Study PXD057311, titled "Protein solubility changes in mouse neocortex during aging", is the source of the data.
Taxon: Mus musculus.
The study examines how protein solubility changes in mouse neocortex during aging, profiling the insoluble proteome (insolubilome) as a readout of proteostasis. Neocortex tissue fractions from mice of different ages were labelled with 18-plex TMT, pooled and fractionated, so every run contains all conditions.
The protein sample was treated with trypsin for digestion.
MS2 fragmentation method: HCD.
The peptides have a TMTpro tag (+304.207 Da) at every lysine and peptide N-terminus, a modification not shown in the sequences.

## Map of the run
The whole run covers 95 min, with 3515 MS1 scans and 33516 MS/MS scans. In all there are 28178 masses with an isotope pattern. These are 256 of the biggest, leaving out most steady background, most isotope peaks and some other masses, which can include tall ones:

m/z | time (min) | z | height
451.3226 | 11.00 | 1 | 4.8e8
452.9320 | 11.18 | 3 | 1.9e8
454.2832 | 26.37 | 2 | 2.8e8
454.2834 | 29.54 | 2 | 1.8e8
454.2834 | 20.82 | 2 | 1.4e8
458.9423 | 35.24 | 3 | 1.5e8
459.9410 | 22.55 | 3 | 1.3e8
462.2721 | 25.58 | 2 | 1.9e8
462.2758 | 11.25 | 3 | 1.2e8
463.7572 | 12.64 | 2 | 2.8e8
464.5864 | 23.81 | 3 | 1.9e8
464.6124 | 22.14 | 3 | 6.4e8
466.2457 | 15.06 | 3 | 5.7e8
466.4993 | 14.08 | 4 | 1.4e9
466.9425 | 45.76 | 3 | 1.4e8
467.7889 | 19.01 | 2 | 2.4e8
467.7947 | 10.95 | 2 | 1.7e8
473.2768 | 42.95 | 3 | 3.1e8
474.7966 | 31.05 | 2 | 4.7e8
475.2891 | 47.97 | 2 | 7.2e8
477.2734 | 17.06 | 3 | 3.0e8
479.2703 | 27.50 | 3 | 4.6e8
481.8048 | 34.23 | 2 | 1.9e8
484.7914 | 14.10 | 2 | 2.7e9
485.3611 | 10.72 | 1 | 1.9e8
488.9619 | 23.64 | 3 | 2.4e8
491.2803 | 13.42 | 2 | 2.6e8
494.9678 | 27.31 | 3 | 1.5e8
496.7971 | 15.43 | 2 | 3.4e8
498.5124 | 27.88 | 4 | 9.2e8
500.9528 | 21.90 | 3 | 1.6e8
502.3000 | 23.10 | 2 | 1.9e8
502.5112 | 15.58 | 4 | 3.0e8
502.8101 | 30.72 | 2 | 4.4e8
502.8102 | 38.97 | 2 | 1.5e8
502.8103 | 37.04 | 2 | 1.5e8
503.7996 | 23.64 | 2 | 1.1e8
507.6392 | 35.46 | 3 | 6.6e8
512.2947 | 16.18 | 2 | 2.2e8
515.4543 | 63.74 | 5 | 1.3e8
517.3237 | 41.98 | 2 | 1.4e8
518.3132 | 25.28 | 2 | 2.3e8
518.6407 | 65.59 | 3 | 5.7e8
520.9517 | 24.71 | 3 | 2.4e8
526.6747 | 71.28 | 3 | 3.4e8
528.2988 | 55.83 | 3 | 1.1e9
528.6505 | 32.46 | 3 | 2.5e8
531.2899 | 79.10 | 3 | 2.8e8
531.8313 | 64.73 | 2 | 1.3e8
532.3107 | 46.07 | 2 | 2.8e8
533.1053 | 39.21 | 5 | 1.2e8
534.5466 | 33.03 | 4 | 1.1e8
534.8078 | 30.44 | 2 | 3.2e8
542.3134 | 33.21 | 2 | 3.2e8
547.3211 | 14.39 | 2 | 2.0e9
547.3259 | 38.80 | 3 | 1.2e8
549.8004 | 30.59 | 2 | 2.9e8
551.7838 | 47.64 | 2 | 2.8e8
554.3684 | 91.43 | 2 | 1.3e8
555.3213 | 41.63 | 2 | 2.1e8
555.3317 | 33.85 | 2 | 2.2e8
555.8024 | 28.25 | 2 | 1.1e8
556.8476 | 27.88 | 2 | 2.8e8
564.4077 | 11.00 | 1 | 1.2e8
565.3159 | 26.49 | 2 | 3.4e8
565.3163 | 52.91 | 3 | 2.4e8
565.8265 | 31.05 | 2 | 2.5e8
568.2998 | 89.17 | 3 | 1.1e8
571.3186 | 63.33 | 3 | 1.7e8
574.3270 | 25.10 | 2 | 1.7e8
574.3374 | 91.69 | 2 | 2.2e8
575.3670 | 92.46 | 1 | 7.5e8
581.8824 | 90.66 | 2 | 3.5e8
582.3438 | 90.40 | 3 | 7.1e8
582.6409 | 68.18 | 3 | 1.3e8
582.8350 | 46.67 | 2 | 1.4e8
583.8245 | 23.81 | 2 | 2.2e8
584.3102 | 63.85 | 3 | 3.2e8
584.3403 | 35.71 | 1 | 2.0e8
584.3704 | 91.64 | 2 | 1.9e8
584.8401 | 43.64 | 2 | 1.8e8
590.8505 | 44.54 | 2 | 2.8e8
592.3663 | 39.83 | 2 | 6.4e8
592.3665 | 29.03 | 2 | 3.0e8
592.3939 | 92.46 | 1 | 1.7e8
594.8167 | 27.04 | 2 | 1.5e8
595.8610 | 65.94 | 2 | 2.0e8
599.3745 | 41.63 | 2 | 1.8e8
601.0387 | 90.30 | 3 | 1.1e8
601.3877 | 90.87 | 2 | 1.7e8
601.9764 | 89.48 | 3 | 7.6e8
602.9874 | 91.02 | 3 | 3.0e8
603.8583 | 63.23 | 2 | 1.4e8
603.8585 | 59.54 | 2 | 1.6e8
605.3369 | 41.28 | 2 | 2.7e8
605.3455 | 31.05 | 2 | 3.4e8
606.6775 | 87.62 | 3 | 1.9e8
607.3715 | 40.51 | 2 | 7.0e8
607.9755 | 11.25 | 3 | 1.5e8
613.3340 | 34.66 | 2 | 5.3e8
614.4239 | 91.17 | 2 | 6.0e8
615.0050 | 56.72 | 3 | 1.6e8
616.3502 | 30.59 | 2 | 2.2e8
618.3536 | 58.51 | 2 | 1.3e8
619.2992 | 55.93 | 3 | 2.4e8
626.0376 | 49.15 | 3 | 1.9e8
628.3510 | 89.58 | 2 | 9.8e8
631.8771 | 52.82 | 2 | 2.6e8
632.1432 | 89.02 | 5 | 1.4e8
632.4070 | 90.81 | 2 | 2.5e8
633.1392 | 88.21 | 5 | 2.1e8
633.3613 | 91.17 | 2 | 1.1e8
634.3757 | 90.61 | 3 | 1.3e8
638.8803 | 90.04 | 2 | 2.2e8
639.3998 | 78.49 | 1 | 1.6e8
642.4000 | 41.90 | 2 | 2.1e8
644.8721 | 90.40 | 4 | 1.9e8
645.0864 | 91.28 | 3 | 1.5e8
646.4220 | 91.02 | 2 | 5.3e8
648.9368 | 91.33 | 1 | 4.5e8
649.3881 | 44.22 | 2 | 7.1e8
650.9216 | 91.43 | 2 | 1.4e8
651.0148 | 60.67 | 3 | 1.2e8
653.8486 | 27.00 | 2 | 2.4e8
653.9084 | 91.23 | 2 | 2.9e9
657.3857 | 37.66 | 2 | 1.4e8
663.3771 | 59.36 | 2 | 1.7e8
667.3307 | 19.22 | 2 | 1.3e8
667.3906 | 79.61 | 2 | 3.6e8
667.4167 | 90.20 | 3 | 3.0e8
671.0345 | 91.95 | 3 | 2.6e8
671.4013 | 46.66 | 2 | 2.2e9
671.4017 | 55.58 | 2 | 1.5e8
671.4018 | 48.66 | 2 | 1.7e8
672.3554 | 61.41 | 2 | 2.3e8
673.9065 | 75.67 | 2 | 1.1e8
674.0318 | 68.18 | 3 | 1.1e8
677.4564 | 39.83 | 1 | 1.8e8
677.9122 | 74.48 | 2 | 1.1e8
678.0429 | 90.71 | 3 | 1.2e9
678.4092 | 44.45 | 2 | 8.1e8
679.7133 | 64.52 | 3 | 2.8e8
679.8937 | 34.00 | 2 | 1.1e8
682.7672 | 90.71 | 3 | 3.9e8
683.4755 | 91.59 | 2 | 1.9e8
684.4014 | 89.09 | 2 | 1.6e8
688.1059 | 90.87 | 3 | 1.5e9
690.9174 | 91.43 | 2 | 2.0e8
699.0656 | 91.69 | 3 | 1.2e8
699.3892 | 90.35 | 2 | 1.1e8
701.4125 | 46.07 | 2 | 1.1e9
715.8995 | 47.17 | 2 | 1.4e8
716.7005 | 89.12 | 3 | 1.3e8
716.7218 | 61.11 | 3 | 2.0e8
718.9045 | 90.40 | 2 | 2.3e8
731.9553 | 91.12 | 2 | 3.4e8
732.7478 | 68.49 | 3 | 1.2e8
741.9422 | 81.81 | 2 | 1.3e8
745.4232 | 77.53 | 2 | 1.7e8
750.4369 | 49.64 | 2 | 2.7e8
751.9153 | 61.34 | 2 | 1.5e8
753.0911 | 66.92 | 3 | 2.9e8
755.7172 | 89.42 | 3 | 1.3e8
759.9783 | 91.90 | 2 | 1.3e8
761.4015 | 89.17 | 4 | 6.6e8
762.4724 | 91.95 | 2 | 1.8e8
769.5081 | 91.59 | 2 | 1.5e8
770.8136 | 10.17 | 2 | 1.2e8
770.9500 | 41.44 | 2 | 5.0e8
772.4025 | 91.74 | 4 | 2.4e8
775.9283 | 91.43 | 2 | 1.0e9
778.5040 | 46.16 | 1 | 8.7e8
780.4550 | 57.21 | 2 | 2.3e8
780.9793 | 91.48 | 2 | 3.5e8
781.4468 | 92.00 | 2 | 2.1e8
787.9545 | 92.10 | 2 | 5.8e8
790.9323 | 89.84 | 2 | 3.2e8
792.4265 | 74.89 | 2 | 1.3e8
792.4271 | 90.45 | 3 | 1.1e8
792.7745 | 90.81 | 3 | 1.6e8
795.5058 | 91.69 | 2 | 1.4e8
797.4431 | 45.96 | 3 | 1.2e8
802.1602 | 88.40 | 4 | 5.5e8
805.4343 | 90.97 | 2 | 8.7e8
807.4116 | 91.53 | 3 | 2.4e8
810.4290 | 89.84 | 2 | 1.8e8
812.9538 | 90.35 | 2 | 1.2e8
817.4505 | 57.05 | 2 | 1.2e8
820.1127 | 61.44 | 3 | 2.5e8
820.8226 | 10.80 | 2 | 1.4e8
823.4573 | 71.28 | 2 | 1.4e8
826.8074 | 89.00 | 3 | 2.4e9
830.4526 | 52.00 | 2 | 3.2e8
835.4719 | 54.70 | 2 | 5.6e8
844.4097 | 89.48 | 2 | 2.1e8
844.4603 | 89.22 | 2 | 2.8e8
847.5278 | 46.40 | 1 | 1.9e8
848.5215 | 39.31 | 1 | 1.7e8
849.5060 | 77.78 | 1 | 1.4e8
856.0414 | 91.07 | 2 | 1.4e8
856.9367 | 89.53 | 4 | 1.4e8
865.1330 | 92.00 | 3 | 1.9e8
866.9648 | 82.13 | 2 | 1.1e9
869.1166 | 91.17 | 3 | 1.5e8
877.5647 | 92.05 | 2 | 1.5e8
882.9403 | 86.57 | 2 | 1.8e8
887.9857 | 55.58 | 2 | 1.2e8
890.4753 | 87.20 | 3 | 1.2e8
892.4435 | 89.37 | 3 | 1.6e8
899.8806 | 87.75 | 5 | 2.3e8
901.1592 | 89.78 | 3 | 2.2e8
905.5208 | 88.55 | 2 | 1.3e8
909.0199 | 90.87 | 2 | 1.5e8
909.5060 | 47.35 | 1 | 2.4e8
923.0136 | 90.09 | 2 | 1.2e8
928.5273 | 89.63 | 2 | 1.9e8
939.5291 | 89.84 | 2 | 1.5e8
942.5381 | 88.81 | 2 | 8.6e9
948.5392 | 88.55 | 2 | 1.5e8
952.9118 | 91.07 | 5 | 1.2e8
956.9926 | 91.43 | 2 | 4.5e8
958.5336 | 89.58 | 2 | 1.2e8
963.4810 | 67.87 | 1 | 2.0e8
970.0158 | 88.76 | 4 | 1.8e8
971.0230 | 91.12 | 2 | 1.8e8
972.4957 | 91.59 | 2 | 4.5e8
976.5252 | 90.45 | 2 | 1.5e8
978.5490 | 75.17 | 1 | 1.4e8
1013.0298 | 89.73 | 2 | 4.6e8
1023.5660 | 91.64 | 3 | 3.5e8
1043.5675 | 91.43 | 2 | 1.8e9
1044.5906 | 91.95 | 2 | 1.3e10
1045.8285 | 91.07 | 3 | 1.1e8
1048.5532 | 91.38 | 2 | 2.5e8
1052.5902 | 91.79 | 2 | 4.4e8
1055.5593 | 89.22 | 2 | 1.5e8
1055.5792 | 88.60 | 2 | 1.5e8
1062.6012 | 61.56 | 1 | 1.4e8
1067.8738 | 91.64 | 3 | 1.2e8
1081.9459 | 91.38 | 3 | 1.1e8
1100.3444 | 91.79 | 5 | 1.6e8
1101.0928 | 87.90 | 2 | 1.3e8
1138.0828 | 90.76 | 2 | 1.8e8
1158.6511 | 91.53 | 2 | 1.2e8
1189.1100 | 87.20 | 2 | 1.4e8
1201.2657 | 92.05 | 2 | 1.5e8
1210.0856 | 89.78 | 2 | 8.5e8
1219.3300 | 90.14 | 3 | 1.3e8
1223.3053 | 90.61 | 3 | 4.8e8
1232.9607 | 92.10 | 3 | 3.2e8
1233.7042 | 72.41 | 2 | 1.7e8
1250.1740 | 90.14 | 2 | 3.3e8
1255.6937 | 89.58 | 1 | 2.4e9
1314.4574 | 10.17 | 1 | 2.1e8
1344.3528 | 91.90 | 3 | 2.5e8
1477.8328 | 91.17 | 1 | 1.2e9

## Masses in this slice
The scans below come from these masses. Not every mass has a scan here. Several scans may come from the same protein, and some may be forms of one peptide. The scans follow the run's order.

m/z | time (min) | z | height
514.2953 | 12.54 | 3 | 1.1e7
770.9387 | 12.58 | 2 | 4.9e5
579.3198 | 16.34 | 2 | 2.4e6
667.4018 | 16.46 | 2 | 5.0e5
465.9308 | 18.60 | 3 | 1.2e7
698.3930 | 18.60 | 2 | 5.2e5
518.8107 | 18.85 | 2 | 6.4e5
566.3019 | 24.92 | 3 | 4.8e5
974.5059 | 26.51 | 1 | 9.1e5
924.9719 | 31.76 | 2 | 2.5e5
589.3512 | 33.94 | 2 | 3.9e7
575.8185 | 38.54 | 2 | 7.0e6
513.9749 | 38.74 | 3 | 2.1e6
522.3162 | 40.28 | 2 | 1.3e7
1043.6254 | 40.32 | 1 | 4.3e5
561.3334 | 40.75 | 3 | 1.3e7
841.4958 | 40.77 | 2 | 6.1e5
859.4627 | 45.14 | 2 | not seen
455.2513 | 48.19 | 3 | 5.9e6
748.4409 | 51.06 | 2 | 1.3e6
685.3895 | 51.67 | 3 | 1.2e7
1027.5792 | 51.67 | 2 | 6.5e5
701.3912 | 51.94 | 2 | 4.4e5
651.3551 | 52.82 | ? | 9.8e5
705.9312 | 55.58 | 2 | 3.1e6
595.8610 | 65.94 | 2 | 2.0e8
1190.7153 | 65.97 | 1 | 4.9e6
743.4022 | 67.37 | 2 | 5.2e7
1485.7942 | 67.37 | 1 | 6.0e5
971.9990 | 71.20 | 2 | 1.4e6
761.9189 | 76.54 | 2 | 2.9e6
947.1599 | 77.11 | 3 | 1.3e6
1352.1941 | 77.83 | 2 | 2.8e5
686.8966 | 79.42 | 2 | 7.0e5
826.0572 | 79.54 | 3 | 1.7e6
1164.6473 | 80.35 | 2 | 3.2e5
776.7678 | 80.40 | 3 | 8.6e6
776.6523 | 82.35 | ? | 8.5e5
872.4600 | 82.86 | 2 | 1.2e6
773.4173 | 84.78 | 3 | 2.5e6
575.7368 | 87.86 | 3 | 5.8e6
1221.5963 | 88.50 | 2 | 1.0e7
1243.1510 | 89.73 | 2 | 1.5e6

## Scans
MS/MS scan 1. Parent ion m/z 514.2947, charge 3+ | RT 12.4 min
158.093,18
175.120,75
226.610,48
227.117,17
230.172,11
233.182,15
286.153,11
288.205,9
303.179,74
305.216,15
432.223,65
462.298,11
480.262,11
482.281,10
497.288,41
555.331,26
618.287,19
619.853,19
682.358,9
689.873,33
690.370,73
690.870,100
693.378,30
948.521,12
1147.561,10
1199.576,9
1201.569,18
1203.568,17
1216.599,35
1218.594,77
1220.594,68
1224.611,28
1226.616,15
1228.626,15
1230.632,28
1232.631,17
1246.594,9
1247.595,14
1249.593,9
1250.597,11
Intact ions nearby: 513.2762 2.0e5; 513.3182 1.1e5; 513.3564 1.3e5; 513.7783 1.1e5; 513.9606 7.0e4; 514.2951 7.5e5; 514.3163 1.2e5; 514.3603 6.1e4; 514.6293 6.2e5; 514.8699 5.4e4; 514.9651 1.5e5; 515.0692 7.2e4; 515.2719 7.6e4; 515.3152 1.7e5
Fragment assignments:
175.120,y1
303.179,y2
432.223,y3
618.287,y5
462.298,b3++
555.331,b5++
619.853,b6++
158.093,y1-NH3
286.153,y2-NH3
305.216,cleaved tag
Sequence: GKEADEQR, high

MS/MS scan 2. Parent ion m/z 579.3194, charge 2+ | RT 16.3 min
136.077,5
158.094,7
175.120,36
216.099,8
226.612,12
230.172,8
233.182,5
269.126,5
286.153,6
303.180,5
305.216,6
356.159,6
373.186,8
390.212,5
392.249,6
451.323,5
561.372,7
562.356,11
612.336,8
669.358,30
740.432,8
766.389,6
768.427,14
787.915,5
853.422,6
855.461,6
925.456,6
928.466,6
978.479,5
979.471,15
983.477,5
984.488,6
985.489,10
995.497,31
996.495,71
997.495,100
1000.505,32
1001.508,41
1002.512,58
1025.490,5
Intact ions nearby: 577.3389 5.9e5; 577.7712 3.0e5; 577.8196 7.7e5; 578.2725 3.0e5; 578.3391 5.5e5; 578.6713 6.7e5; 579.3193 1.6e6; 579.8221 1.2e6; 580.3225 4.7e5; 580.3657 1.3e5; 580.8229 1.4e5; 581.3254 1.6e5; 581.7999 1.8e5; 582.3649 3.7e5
Fragment assignments:
175.120,y1
303.180,y2
390.212,y3
766.389,y7
392.249,b1
612.336,b3
669.358,b4
768.427,b5
855.461,b6
158.094,y1-NH3
286.153,y2-NH3
373.186,y3-NH3
740.432,a5
136.077,imm(Y)
305.216,cleaved tag
Sequence: SGYGVSQR, high

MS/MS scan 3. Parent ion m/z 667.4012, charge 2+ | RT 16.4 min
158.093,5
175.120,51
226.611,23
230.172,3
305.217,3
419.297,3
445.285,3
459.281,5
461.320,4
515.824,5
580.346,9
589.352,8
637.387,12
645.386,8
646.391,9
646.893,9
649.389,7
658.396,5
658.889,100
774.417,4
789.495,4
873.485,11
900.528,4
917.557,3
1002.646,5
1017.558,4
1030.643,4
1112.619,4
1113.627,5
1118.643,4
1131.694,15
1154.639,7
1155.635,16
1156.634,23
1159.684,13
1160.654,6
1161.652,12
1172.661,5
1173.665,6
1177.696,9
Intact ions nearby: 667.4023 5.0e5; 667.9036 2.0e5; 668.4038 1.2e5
Fragment assignments:
175.120,y1
774.417,y6
873.485,y7
461.320,b1
789.495,b4
917.557,b5
459.281,b5++
1030.643,b6
515.824,b6++
1159.684,b7
580.346,b7++
158.093,y1-NH3
900.528,b5-NH3
1002.646,a6
1131.694,a7
658.396,p-H2O++
658.889,p-NH3++
305.217,cleaved tag
Sequence: RVTQQLER, high

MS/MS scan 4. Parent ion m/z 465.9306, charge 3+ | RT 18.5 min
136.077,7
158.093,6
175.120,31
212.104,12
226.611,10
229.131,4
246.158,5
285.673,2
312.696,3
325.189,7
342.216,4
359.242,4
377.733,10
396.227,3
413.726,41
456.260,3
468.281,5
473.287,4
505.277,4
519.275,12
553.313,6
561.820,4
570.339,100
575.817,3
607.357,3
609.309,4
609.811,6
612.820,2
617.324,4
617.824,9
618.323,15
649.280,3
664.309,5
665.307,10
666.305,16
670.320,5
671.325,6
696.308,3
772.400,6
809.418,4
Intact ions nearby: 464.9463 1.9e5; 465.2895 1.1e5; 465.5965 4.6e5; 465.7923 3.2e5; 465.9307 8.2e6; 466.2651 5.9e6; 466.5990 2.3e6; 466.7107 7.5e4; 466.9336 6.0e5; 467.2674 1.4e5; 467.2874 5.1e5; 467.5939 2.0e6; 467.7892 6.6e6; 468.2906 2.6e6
Fragment assignments:
175.120,y1
246.158,y2
359.242,y3
473.287,y4
570.339,y5
285.673,y5++
772.400,y7
468.281,b1
312.696,b2++
413.726,b4++
519.275,b6++
575.817,b7++
158.093,y1-NH3
229.131,y2-NH3
342.216,y3-NH3
456.260,y4-NH3
553.313,y5-NH3
607.357,b2-NH3
809.418,b4-NH3
212.104,PN internal
325.189,PNL internal
396.227,PNLA internal
136.077,imm(Y)
Sequence: YRSDPNLAR, high

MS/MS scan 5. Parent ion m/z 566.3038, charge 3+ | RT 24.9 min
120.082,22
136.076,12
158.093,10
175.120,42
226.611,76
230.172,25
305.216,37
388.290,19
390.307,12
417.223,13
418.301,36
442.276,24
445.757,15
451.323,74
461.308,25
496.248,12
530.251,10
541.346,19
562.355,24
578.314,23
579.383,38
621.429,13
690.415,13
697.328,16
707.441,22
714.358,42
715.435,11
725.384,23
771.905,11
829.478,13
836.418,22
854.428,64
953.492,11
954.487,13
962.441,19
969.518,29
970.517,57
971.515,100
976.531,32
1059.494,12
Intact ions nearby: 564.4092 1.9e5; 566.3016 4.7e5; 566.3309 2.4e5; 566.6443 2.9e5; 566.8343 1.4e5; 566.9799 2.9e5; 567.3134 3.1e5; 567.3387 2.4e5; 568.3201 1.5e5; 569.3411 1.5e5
Fragment assignments:
175.120,y1
962.441,y8
1059.494,y9
530.251,y9++
442.276,b1
541.346,b2
158.093,y1-NH3
305.216,cleaved tag
Sequence: HVPPPNMTTNER, fairly high
Probably co-isolated: LPAENQR, 2+, precursor 566.33. Ions: y3 417.223, y6 714.358, b4 715.435, b5 829.478

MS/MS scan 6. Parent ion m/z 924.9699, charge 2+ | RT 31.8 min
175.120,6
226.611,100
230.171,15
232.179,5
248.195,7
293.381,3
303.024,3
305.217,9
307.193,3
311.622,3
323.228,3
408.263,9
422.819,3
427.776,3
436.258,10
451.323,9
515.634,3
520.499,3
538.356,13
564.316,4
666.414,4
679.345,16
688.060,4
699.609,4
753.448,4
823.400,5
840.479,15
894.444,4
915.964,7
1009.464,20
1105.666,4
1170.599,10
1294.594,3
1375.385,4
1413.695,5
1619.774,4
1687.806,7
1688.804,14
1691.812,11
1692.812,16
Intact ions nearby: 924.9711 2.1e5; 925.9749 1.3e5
Fragment assignments:
451.323,y1
538.356,y2
666.414,y3
753.448,y4
840.479,y5
1170.599,y9
1413.695,y11
436.258,b1
564.316,b2
679.345,b3
823.400,b5
894.444,b6
1009.464,b7
408.263,a1
915.964,p-H2O++
305.217,cleaved tag
Sequence: MQDGSADSSQSK, high

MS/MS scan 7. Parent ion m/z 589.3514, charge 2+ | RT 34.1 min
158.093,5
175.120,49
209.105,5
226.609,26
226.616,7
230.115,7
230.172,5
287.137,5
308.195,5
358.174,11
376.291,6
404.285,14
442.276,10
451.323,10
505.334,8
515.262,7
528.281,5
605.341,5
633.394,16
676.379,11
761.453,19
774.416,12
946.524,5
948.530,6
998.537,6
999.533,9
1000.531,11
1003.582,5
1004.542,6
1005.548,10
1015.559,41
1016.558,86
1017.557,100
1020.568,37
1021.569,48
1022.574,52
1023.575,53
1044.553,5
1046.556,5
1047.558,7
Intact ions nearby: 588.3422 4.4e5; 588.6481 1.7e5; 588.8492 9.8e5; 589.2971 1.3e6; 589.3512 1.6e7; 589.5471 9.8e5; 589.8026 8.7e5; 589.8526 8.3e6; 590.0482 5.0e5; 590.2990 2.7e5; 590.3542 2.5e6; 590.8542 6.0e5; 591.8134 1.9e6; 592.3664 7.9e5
Relative to scan 3, the neutral mass is about 156.10 Da lighter. Recurring here: scan 3's y1 and y6. Moved by the same mass: scan 3's b4 to 633.394 (b3 here), b5 to 761.453 (b4 here), b7 to 1003.582 (b6 here).
Fragment assignments:
175.120,y1
774.416,y6
404.285,b1
505.334,b2
633.394,b3
761.453,b4
1003.582,b6
158.093,y1-NH3
287.137,y2-NH3
528.281,y4-NH3
376.291,a1
Sequence: VTQQLER, high

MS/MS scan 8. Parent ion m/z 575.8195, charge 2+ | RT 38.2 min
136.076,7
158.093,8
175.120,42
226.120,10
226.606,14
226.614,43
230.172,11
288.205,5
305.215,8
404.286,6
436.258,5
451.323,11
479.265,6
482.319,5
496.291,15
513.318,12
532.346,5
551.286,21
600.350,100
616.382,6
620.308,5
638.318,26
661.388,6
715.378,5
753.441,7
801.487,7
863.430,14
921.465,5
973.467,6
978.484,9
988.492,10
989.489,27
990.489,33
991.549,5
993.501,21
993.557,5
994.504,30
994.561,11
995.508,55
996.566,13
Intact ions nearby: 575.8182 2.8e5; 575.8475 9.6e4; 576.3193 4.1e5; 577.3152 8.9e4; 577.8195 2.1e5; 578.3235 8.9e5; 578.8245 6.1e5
Fragment assignments:
175.120,y1
288.205,y2
513.318,y4
600.350,y5
715.378,y6
436.258,b1
551.286,b2
638.318,b3
863.430,b5
158.093,y1-NH3
496.291,y4-NH3
620.308,b3-H2O
226.120,PQ internal
305.215,cleaved tag
Sequence: MDSPQIR, high

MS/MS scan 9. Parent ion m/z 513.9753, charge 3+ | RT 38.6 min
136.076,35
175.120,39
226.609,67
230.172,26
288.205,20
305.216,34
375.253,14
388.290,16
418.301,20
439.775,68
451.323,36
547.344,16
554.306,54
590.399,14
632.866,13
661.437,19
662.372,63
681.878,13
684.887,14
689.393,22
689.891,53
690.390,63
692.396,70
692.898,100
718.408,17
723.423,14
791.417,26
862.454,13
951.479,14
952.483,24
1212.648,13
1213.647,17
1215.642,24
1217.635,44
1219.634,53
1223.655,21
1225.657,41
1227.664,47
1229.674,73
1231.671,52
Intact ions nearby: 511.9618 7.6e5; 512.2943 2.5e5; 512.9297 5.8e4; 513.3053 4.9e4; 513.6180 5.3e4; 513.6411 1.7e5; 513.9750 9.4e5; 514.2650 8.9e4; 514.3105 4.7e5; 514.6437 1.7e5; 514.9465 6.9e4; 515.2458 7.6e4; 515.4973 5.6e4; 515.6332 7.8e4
Fragment assignments:
451.323,y1
375.253,y4++
439.775,y5++
418.301,b1
547.344,b2
662.372,b3
791.417,b4
862.454,b5
590.399,y2-NH3
661.437,y3-NH3
305.216,cleaved tag
Sequence: LEDEAARK, high

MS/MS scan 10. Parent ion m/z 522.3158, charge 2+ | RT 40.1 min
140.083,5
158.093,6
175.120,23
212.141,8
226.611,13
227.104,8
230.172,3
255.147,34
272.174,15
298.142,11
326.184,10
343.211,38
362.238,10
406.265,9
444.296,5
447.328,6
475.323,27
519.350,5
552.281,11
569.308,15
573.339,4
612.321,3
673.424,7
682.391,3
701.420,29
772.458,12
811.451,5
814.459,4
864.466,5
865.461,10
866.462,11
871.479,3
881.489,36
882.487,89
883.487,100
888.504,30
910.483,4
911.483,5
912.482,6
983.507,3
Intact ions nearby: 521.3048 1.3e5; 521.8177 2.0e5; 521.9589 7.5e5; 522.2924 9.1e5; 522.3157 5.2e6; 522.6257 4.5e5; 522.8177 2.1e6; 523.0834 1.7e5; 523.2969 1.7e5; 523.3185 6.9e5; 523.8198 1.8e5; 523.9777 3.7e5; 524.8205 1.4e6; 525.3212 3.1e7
Fragment assignments:
175.120,y1
272.174,y2
343.211,y3
569.308,y5
682.391,y6
362.238,b1
475.323,b2
701.420,b4
772.458,b5
158.093,y1-NH3
255.147,y2-NH3
326.184,y3-NH3
552.281,y5-NH3
447.328,a2
673.424,a4
298.142,PEA internal
Sequence: GLPEAPR, high

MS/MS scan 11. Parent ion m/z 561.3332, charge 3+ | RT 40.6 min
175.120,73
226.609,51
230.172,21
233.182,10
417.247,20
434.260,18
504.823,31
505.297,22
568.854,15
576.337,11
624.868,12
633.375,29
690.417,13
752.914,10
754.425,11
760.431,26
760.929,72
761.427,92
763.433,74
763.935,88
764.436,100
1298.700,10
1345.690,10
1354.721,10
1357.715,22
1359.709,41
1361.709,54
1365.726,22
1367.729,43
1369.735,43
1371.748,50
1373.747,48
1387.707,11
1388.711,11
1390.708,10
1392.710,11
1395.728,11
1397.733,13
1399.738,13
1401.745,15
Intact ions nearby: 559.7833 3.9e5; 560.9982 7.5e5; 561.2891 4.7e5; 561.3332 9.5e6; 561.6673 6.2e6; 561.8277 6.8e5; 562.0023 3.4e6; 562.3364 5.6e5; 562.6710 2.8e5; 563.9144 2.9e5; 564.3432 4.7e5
Fragment assignments:
175.120,y1
417.247,y3
624.868,y8++
434.260,b1
505.297,b2
576.337,b3
504.823,b4++
568.854,b5++
633.375,b6++
Sequence: EAAKQELER, high

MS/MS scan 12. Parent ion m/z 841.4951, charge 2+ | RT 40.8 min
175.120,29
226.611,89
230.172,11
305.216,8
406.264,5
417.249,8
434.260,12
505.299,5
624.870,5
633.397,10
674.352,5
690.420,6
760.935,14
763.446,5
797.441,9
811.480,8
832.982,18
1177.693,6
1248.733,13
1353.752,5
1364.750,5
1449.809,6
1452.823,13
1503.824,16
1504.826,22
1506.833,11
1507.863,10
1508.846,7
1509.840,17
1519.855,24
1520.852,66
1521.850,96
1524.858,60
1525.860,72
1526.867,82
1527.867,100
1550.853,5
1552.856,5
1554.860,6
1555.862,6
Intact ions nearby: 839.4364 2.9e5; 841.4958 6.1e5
Same neutral mass as scan 11, in a different charge state and at about the same time. Recurring here: that scan's b1, b2, y1, y3 and y8++.
Fragment assignments:
175.120,y1
417.249,y3
674.352,y5
1177.693,y7
1248.733,y8
624.870,y8++
434.260,b1
505.299,b2
1507.863,b8
406.264,a1
832.982,p-NH3++
305.216,cleaved tag
Sequence: EAAKQELER, fairly high

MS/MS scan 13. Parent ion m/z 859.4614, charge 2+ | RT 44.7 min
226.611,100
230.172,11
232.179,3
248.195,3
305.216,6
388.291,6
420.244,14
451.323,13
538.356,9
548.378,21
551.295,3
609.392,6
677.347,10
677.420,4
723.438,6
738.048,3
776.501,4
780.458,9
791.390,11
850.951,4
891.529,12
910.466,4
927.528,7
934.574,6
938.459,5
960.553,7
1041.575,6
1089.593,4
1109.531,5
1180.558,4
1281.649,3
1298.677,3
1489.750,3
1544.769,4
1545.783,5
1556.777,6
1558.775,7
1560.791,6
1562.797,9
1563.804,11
Fragment assignments:
451.323,y1
538.356,y2
609.392,y3
723.438,y4
780.458,y5
927.528,y6
1041.575,y7
1298.677,y9
420.244,b1
677.347,b3
791.390,b4
938.459,b5
1109.531,b7
1180.558,b8
1281.649,y9-NH3
910.466,a5
850.951,p-NH3++
305.216,cleaved tag
Sequence: DQENFGNASK, high

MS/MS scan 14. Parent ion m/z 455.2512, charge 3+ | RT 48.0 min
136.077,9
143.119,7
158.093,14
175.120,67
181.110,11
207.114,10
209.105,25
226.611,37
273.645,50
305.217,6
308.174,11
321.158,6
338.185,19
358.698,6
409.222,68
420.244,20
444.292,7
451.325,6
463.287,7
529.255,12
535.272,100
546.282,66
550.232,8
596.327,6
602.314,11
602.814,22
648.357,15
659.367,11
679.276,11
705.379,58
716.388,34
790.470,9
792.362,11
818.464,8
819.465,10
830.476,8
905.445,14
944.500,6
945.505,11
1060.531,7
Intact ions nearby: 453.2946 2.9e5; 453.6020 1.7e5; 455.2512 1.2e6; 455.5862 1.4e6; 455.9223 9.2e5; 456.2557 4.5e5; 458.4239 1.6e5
Fragment assignments:
175.120,y1
338.185,y2
409.222,y3
546.282,y4
273.645,y4++
659.367,y5
716.388,y6
358.698,y6++
944.500,y8
420.244,b1
535.272,b2
648.357,b3
705.379,b4
818.464,b5
158.093,y1-NH3
321.158,y2-NH3
529.255,y4-NH3
790.470,a5
181.110,HA-CO internal
209.105,HA internal
308.174,GLH internal
136.077,imm(Y)
305.217,cleaved tag
Sequence: DDLGLHAYR, high
Probably co-isolated: RIIEEMDR, 3+, precursor 455.92. Ions: y4 550.232, y5 679.276, y6 792.362, y7 905.445

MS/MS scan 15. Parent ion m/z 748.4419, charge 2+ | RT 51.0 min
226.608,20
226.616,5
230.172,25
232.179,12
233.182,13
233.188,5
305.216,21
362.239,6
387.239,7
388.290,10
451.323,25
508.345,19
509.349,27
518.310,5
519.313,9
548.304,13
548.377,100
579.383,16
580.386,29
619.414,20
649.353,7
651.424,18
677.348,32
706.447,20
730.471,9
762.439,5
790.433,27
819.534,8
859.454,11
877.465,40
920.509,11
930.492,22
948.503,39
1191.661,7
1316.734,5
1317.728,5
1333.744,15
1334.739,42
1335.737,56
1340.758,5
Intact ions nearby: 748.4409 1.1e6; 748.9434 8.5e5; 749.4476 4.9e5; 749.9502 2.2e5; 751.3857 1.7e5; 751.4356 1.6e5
Fragment assignments:
451.323,y1
548.377,y2
619.414,y3
706.447,y4
819.534,y5
362.239,b1
548.304,b3
677.348,b4
790.433,b5
877.465,b6
948.503,b7
859.454,b6-H2O
930.492,b7-H2O
649.353,a4
762.439,a5
920.509,a7
305.216,cleaved tag
Sequence: GGEELSAPK, high

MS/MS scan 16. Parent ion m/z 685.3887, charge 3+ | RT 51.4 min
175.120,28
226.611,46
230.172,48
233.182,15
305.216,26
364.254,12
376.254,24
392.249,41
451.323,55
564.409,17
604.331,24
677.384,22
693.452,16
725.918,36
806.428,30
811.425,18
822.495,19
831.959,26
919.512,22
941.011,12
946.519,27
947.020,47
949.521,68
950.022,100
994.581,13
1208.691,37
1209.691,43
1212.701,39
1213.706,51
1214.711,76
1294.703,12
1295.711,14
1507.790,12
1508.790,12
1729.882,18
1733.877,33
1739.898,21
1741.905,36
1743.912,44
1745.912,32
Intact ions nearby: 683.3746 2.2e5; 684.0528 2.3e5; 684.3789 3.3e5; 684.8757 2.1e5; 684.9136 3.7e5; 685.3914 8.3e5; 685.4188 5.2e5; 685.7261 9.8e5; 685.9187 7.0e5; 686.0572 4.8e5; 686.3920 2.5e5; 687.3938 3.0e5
Fragment assignments:
451.323,y1
822.495,y4
725.918,y10++
831.959,y12++
392.249,b1
604.331,b3
364.254,a1
305.216,cleaved tag
Sequence: SPDSTANVRIEEK, fairly high
Probably co-isolated: ATAEELK, 2+, precursor 685.42. Ions: y2 564.409, b4 677.384, y3 693.452, b5 806.428, b6 919.512, y6 994.581

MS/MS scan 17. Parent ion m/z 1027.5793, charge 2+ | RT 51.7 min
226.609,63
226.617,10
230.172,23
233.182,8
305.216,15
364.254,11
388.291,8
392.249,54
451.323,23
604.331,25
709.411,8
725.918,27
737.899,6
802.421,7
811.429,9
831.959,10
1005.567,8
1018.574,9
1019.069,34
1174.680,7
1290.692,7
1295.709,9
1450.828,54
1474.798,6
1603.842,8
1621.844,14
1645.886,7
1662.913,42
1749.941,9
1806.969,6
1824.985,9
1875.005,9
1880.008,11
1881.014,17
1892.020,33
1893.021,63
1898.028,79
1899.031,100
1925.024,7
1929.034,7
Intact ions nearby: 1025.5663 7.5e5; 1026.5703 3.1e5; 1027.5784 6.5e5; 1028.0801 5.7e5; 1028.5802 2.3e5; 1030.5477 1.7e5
The same neutral mass as scan 16, in a different charge state and at about the same time. Shared peaks include that scan's b1, b3, y1, y10++ and y12++.
Fragment assignments:
451.323,y1
709.411,y3
1450.828,y10
725.918,y10++
1662.913,y12
831.959,y12++
392.249,b1
604.331,b3
1474.798,b11
737.899,b11++
1603.842,b12
802.421,b12++
1174.680,y7-NH3
1645.886,y12-NH3
364.254,a1
1018.574,p-H2O++
1019.069,p-NH3++
305.216,cleaved tag
Sequence: SPDSTANVRIEEK, fairly high

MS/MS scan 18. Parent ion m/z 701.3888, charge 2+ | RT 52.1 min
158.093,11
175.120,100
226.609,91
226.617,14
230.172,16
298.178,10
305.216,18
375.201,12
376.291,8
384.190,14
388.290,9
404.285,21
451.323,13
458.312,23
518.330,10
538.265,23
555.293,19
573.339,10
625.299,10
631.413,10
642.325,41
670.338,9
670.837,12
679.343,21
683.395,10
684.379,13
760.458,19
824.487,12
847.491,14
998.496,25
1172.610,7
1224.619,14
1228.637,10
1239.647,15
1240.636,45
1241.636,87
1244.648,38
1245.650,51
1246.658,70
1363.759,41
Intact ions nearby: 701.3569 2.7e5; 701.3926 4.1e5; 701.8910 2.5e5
Fragment assignments:
175.120,y1
555.293,y5
642.325,y6
998.496,y9
404.285,b1
518.330,b2
631.413,b3
760.458,b4
847.491,b5
158.093,y1-NH3
384.190,y3-NH3
538.265,y5-NH3
625.299,y6-NH3
376.291,a1
305.216,cleaved tag
Sequence: VNLESPGPER, high

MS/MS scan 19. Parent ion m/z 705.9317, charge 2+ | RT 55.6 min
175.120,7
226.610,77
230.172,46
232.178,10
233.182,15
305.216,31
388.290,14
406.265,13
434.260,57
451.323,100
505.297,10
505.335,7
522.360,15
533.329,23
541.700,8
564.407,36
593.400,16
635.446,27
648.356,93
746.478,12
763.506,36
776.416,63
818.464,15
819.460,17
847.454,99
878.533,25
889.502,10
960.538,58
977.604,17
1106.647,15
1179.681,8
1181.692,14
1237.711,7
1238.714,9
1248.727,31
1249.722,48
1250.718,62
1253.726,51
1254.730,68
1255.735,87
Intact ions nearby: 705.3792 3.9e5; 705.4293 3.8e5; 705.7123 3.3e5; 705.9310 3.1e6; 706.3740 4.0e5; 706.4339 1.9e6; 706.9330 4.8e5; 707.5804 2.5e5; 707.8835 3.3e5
Fragment assignments:
451.323,y1
564.407,y2
635.446,y3
763.506,y4
878.533,y5
977.604,y6
434.260,b1
533.329,b2
648.356,b3
776.416,b4
847.454,b5
960.538,b6
746.478,y4-NH3
406.265,a1
505.335,a2
819.460,a5
305.216,cleaved tag
Sequence: EVDQAIK, high

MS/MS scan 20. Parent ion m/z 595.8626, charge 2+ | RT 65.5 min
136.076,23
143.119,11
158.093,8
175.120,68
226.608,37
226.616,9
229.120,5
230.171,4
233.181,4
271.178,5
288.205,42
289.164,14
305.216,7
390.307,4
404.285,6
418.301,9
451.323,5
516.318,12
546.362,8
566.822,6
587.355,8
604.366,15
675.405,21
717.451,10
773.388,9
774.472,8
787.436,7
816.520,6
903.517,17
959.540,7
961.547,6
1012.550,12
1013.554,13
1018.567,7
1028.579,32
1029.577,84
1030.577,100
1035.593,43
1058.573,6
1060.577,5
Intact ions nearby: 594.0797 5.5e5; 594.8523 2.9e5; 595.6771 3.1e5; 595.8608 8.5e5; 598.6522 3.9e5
Fragment assignments:
175.120,y1
587.355,y5
787.436,y7
404.285,b1
604.366,b3
717.451,b4
816.520,b5
158.093,y1-NH3
305.216,cleaved tag
Sequence: VAEIVAER, fairly high
Probably co-isolated: LQEVEIR, 2+, precursor 595.86. Ions: y2 288.205, y4 516.318, b2 546.362, b3 675.405, b4 774.472, b5 903.517

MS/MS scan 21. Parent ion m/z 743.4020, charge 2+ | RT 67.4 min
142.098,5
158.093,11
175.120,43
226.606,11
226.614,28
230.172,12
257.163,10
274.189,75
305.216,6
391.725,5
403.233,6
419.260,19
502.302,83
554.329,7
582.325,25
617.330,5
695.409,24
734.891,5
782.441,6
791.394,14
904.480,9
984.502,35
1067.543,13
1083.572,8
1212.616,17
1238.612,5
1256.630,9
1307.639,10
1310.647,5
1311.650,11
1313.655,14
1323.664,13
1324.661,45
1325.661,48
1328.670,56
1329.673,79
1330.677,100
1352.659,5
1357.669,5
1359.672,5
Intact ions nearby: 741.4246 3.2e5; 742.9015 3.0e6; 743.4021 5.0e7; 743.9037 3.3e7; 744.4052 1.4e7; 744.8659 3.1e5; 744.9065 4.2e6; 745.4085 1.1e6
Fragment assignments:
175.120,y1
274.189,y2
403.233,y3
502.302,y4
617.330,y5
791.394,y7
904.480,y8
1067.543,y9
419.260,b1
582.325,b2
695.409,b3
782.441,b4
984.502,b6
1083.572,b7
1212.616,b8
158.093,y1-NH3
257.163,y2-NH3
554.329,a2
734.891,p-NH3++
305.216,cleaved tag
Sequence: NYLSSDVEVR, high

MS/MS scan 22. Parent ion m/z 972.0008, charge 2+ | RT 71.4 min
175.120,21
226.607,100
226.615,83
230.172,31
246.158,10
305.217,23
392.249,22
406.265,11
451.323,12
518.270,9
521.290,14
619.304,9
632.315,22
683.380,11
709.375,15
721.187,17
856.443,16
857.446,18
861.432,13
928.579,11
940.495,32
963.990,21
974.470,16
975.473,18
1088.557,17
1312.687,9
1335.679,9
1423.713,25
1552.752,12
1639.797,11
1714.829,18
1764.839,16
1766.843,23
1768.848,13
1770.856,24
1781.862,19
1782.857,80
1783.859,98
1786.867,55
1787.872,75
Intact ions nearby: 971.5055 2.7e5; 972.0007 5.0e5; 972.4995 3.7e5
Fragment assignments:
175.120,y1
518.270,y4
632.315,y5
974.470,y8
1335.679,y11
392.249,b1
521.290,b2
709.375,b4
856.443,b5
305.217,cleaved tag
975.473,y8 M+1
Sequence: SESTFLNVENQNTR, fairly high

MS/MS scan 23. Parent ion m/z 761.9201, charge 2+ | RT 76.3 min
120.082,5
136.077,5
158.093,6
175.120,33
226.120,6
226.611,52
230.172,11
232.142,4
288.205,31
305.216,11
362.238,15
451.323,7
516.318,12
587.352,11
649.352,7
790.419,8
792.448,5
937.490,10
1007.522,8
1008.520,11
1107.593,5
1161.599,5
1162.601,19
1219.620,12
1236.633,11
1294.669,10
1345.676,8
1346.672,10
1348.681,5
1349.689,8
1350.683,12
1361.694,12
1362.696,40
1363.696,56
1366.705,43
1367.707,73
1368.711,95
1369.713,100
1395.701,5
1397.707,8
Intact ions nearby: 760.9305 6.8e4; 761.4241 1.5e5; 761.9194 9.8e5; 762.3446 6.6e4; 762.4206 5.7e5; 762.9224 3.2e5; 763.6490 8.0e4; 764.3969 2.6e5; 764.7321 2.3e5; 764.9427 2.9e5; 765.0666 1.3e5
Fragment assignments:
175.120,y1
288.205,y2
516.318,y4
1161.599,y10
362.238,b1
587.352,b3
1007.522,b7
158.093,y1-NH3
120.082,imm(F)
305.216,cleaved tag
Sequence: GPQFGSEVELR, high

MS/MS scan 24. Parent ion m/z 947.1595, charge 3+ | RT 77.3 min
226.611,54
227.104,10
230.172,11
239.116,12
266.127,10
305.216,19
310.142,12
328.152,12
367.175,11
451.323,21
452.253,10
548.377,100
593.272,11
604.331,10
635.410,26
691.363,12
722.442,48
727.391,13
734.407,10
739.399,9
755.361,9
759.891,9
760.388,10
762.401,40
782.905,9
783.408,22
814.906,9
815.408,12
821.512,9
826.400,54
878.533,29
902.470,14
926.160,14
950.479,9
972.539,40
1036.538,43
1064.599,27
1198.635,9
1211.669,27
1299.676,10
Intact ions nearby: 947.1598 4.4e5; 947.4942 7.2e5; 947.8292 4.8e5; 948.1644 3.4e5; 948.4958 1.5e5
Fragment assignments:
451.323,y1
548.377,y2
635.410,y3
722.442,y4
821.512,y5
878.533,y6
1064.599,y8
1211.669,y9
902.470,y14++
452.253,b1
755.361,b4
826.400,b5
1036.538,b7
814.906,b12++
604.331,b3-CH4SO
691.363,b4-CH4SO
762.401,b5-CH4SO
972.539,b7-CH4SO
1198.635,b9-CH4SO
1299.676,b10-CH4SO
227.104,PE internal
239.116,TH internal
266.127,HQ internal
310.142,PET-H2O internal
328.152,PET internal
367.175,THQ internal
593.272,PETHQ internal
305.216,cleaved tag
815.408,b12++ M+1
Sequence: M[Oxidation]SESAPLPETHQFGEGVSSPK, high

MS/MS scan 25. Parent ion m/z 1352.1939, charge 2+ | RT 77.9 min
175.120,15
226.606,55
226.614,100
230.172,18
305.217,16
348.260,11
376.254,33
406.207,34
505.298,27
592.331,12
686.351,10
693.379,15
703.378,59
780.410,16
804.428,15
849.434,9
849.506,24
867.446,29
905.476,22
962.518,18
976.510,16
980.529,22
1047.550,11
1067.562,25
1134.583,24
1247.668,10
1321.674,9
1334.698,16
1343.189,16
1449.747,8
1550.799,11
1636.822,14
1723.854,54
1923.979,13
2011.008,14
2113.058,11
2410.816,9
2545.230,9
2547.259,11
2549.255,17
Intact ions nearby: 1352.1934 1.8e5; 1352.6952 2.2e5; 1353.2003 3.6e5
Fragment assignments:
175.120,y1
406.207,y4
703.378,y7
804.428,y8
905.476,y9
976.510,y10
1047.550,y11
1134.583,y12
1247.668,y13
1334.698,y14
1636.822,y17
1723.854,y18
1923.979,y20
2011.008,y21
376.254,b1
505.298,b2
592.331,b3
693.379,b4
780.410,b5
867.446,b6
980.529,b7
1067.562,b8
686.351,y7-NH3
849.434,b6-H2O
962.518,b7-H2O
348.260,a1
1343.189,p-H2O++
305.217,cleaved tag
Sequence: AESTSSISSTNSLSAATTPTVGSSR, high

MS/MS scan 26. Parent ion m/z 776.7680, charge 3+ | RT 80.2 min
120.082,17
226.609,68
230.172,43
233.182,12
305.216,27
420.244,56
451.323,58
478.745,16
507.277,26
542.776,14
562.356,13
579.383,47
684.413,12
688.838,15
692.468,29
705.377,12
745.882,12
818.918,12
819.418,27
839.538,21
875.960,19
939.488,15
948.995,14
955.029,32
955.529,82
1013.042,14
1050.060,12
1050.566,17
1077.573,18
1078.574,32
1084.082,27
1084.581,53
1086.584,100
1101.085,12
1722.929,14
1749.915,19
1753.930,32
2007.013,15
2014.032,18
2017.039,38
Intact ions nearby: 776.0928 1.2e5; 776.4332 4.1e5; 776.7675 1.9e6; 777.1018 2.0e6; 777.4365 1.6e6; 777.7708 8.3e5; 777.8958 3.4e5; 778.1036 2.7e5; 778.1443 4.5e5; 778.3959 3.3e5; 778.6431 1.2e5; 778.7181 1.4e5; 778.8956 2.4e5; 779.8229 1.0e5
Fragment assignments:
451.323,y1
579.383,y2
692.468,y3
839.538,y4
955.029,y13++
420.244,b1
507.277,b2
705.377,b4
688.838,b9++
818.918,b11++
1749.915,b12
939.488,b13++
562.356,y2-NH3
120.082,imm(F)
305.216,cleaved tag
Sequence: DSPTQEREELFIQK, high

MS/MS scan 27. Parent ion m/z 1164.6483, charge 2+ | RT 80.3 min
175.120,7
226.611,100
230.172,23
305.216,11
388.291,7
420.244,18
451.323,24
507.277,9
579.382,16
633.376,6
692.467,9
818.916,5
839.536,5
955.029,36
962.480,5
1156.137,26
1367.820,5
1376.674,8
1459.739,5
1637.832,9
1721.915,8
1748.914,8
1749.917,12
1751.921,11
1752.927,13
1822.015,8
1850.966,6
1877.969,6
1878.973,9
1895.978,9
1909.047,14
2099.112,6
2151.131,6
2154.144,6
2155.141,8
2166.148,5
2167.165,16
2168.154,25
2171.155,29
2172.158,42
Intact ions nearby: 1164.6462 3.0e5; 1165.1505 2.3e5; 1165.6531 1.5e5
The same neutral mass as scan 26, at another charge and at about the same time. The peaks in common include scan 26's b2, b11++, b12, y1, y2, y3, y4 and y13++.
Fragment assignments:
451.323,y1
579.382,y2
692.467,y3
839.536,y4
1822.015,y12
1909.047,y13
955.029,y13++
420.244,b1
507.277,b2
962.480,b6
1376.674,b9
818.916,b11++
1749.917,b12
1877.969,b13
1721.915,a12
1156.137,p-NH3++
305.216,cleaved tag
1878.973,b13 M+1
Sequence: DSPTQEREELFIQK, high

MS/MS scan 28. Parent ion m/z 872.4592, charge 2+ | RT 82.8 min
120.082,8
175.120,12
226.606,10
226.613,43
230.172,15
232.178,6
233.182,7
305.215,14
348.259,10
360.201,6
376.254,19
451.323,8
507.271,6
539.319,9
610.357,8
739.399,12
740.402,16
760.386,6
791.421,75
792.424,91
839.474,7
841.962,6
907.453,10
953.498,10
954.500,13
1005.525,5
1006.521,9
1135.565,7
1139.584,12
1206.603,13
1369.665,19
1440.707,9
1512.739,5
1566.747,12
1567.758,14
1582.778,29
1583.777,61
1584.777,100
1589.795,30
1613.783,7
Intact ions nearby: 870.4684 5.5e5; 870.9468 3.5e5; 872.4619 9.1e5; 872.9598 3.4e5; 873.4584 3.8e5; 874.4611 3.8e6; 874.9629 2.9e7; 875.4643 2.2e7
Fragment assignments:
175.120,y1
360.201,y3
507.271,y4
791.421,y7
1005.525,y9
376.254,b1
539.319,b2
610.357,b3
739.399,b4
953.498,b6
348.259,a1
120.082,imm(F)
305.215,cleaved tag
Sequence: AYAEVDGQVFQGR, high

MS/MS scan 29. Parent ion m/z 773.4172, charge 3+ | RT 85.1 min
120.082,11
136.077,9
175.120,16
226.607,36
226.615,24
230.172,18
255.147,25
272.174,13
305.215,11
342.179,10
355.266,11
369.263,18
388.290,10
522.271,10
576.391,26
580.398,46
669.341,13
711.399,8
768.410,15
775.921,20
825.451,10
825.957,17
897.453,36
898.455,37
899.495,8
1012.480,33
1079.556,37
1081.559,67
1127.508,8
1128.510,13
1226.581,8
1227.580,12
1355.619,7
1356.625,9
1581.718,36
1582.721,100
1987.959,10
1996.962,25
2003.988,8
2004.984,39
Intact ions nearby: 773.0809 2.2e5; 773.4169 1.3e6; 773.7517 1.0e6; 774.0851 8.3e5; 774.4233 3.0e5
Fragment assignments:
175.120,y1
272.174,y2
522.271,y4
669.341,y5
768.410,y6
897.453,y7
1012.480,y8
1127.508,y9
1226.581,y10
1355.619,y11
1581.718,y13
369.263,b1++
711.399,b7++
775.921,b8++
825.451,b9++
255.147,y2-NH3
342.179,y3-NH3
120.082,imm(F)
136.077,imm(Y)
305.215,cleaved tag
825.957,b9++ M+1
898.455,y7 M+1
1356.625,y11 M+1
Sequence: KPEEVDDEVFYSPR, high

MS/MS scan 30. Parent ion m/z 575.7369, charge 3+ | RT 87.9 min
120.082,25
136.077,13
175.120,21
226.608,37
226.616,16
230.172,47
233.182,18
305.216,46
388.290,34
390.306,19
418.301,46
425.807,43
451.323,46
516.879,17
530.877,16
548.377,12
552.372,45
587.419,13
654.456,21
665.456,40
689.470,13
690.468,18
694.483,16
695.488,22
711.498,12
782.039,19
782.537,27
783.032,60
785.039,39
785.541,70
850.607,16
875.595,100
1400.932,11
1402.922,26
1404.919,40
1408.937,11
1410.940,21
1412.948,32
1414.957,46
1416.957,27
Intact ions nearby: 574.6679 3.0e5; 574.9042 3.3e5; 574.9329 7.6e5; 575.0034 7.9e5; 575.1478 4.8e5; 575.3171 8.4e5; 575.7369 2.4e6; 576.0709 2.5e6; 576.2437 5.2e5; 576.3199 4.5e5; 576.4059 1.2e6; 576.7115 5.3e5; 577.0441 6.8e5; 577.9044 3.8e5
Fragment assignments:
451.323,y1
552.372,y2
665.456,y3
875.595,y5
654.456,y6++
418.301,b1
850.607,b2
425.807,b2++
530.877,b4++
587.419,b5++
390.306,a1
305.216,cleaved tag
Sequence: LKPILTK, high

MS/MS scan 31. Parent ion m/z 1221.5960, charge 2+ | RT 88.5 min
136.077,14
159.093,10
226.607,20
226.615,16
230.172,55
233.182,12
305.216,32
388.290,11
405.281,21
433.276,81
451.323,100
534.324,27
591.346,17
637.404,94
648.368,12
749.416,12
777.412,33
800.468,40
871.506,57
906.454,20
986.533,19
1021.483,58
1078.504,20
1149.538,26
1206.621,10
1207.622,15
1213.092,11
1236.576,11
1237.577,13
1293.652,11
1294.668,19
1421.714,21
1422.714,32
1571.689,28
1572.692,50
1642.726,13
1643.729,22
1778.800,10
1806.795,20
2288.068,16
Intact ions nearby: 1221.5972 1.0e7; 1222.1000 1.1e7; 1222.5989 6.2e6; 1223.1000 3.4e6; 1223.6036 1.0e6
Fragment assignments:
451.323,y1
637.404,y2
800.468,y3
871.506,y4
986.533,y5
1206.621,y7
1293.652,y8
1421.714,y10
433.276,b1
534.324,b2
591.346,b3
648.368,b4
777.412,b5
906.454,b6
1021.483,b7
1078.504,b8
1149.538,b9
1236.576,b10
1571.689,b13
1642.726,b14
405.281,a1
749.416,a5
1213.092,p-NH3++
136.077,imm(Y)
159.093,imm(W)
305.216,cleaved tag
1207.622,y7 M+1
1237.577,b10 M+1
1422.714,y10 M+1
1572.692,b13 M+1
1643.729,b14 M+1
Sequence: QTGGEEDGASGYDAYWK, high

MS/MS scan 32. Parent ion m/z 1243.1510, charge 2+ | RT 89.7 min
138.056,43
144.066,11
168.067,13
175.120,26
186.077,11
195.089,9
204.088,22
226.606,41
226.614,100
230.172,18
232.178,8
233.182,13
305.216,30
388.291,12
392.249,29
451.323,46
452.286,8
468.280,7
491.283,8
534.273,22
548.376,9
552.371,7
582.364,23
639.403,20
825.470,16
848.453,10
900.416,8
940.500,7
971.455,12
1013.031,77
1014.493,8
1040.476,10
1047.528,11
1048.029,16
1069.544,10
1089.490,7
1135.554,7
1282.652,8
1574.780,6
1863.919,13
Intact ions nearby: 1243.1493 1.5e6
Fragment assignments:
451.323,y1
552.371,y2
639.403,y3
825.470,y5
940.500,y6
1069.544,y7
1282.652,y9
1047.528,y16++
392.249,b1
848.453,b5
305.216,cleaved tag
1048.029,y16++ M+1
Sequence: SPPFDNQLNVEDADSTK, high

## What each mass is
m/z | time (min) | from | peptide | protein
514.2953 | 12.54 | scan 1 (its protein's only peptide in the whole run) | GKEADEQR | Psd (rests on one peptide)
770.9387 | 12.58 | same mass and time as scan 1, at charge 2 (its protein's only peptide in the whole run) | GKEADEQR | Psd (rests on one peptide)
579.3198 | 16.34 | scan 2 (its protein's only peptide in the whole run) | SGYGVSQR | Jph4 (rests on one peptide)
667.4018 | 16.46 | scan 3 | RVTQQLER | Chmp6
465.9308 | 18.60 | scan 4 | YRSDPNLAR | Rims2 (or a close relative)
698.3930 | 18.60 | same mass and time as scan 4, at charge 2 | YRSDPNLAR | Rims2 (or a close relative)
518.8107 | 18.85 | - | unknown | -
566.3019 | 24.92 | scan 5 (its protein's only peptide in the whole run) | HVPPPNMTTNER | Erg (rests on one peptide)
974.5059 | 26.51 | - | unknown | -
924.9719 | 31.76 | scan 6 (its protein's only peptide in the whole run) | MQDGSADSSQSK | Atp2b2 (rests on one peptide)
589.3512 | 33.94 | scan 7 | VTQQLER | Chmp6
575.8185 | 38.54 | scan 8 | MDSPQIR | Srgap2
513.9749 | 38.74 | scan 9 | LEDEAARK | Itsn2
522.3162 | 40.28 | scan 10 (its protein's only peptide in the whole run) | GLPEAPR | Gdf1 (or a close relative) (rests on one peptide)
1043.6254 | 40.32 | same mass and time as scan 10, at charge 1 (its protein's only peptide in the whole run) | GLPEAPR | Gdf1 (or a close relative) (rests on one peptide)
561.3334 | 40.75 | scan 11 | EAAKQELER | Itsn2
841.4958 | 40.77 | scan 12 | EAAKQELER | Itsn2
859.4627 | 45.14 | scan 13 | DQENFGNASK | Itsn2
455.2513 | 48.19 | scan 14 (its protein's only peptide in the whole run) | DDLGLHAYR | Spry2 (rests on one peptide)
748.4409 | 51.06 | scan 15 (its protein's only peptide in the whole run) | GGEELSAPK | Lamc3 (rests on one peptide)
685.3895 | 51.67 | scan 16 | SPDSTANVRIEEK | Srgap2
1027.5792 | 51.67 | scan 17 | SPDSTANVRIEEK | Srgap2
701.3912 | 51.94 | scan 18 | VNLESPGPER | Vgf
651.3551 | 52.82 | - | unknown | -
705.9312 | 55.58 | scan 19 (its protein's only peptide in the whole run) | EVDQAIK | Txnl4b (rests on one peptide)
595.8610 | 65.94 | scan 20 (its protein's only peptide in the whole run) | VAEIVAER | Gimap1 (rests on one peptide)
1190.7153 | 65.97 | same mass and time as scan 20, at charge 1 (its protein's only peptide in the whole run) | VAEIVAER | Gimap1 (rests on one peptide)
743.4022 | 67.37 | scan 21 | NYLSSDVEVR | Gpd2
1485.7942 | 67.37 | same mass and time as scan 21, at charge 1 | NYLSSDVEVR | Gpd2
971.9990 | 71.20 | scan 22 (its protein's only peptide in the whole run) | SESTFLNVENQNTR | Pcdh19 (rests on one peptide)
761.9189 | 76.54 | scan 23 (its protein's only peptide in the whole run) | GPQFGSEVELR | Ace (rests on one peptide)
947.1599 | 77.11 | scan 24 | M[Oxidation]SESAPLPETHQFGEGVSSPK | Vgf
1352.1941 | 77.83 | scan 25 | AESTSSISSTNSLSAATTPTVGSSR | Sgip1
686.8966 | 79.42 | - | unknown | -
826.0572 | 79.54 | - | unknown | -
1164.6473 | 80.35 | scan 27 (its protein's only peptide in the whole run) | DSPTQEREELFIQK | Ppp2r5d (rests on one peptide)
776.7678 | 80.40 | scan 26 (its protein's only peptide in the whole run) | DSPTQEREELFIQK | Ppp2r5d (rests on one peptide)
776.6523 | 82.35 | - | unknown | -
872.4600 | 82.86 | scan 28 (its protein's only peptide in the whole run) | AYAEVDGQVFQGR | Rbm19 (rests on one peptide)
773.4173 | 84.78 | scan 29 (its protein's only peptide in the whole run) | KPEEVDDEVFYSPR | Otc (rests on one peptide)
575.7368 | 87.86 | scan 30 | LKPILTK | Mme
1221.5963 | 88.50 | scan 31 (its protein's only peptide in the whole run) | QTGGEEDGASGYDAYWK | Znf330 (rests on one peptide)
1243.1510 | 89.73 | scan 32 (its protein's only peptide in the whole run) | SPPFDNQLNVEDADSTK | Scg3 (rests on one peptide)

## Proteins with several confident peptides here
- Scans 3 and 7: 2 peptides of Charged multivesicular body protein 6 (Chmp6, P0C0A3). These scans cover residues 36-43 of its 200 residues.
- Scans 8, 16 and 17: 2 peptides of SLIT-ROBO Rho GTPase-activating protein 2 (Srgap2, Q91Z67). These scans cover residues 206-218 and 914-920 of its 1071 residues.
- Scans 9, 11, 12 and 13: 3 peptides of Intersectin-2 (Itsn2, Q9Z0R6). These scans cover residues 449-457, 662-669 and 999-1008 of its 1659 residues.
- Scans 18 and 24: 2 peptides of Neurosecretory protein VGF (Vgf, Q0VGU4). These scans cover residues 198-207 and 238-258 of its 617 residues.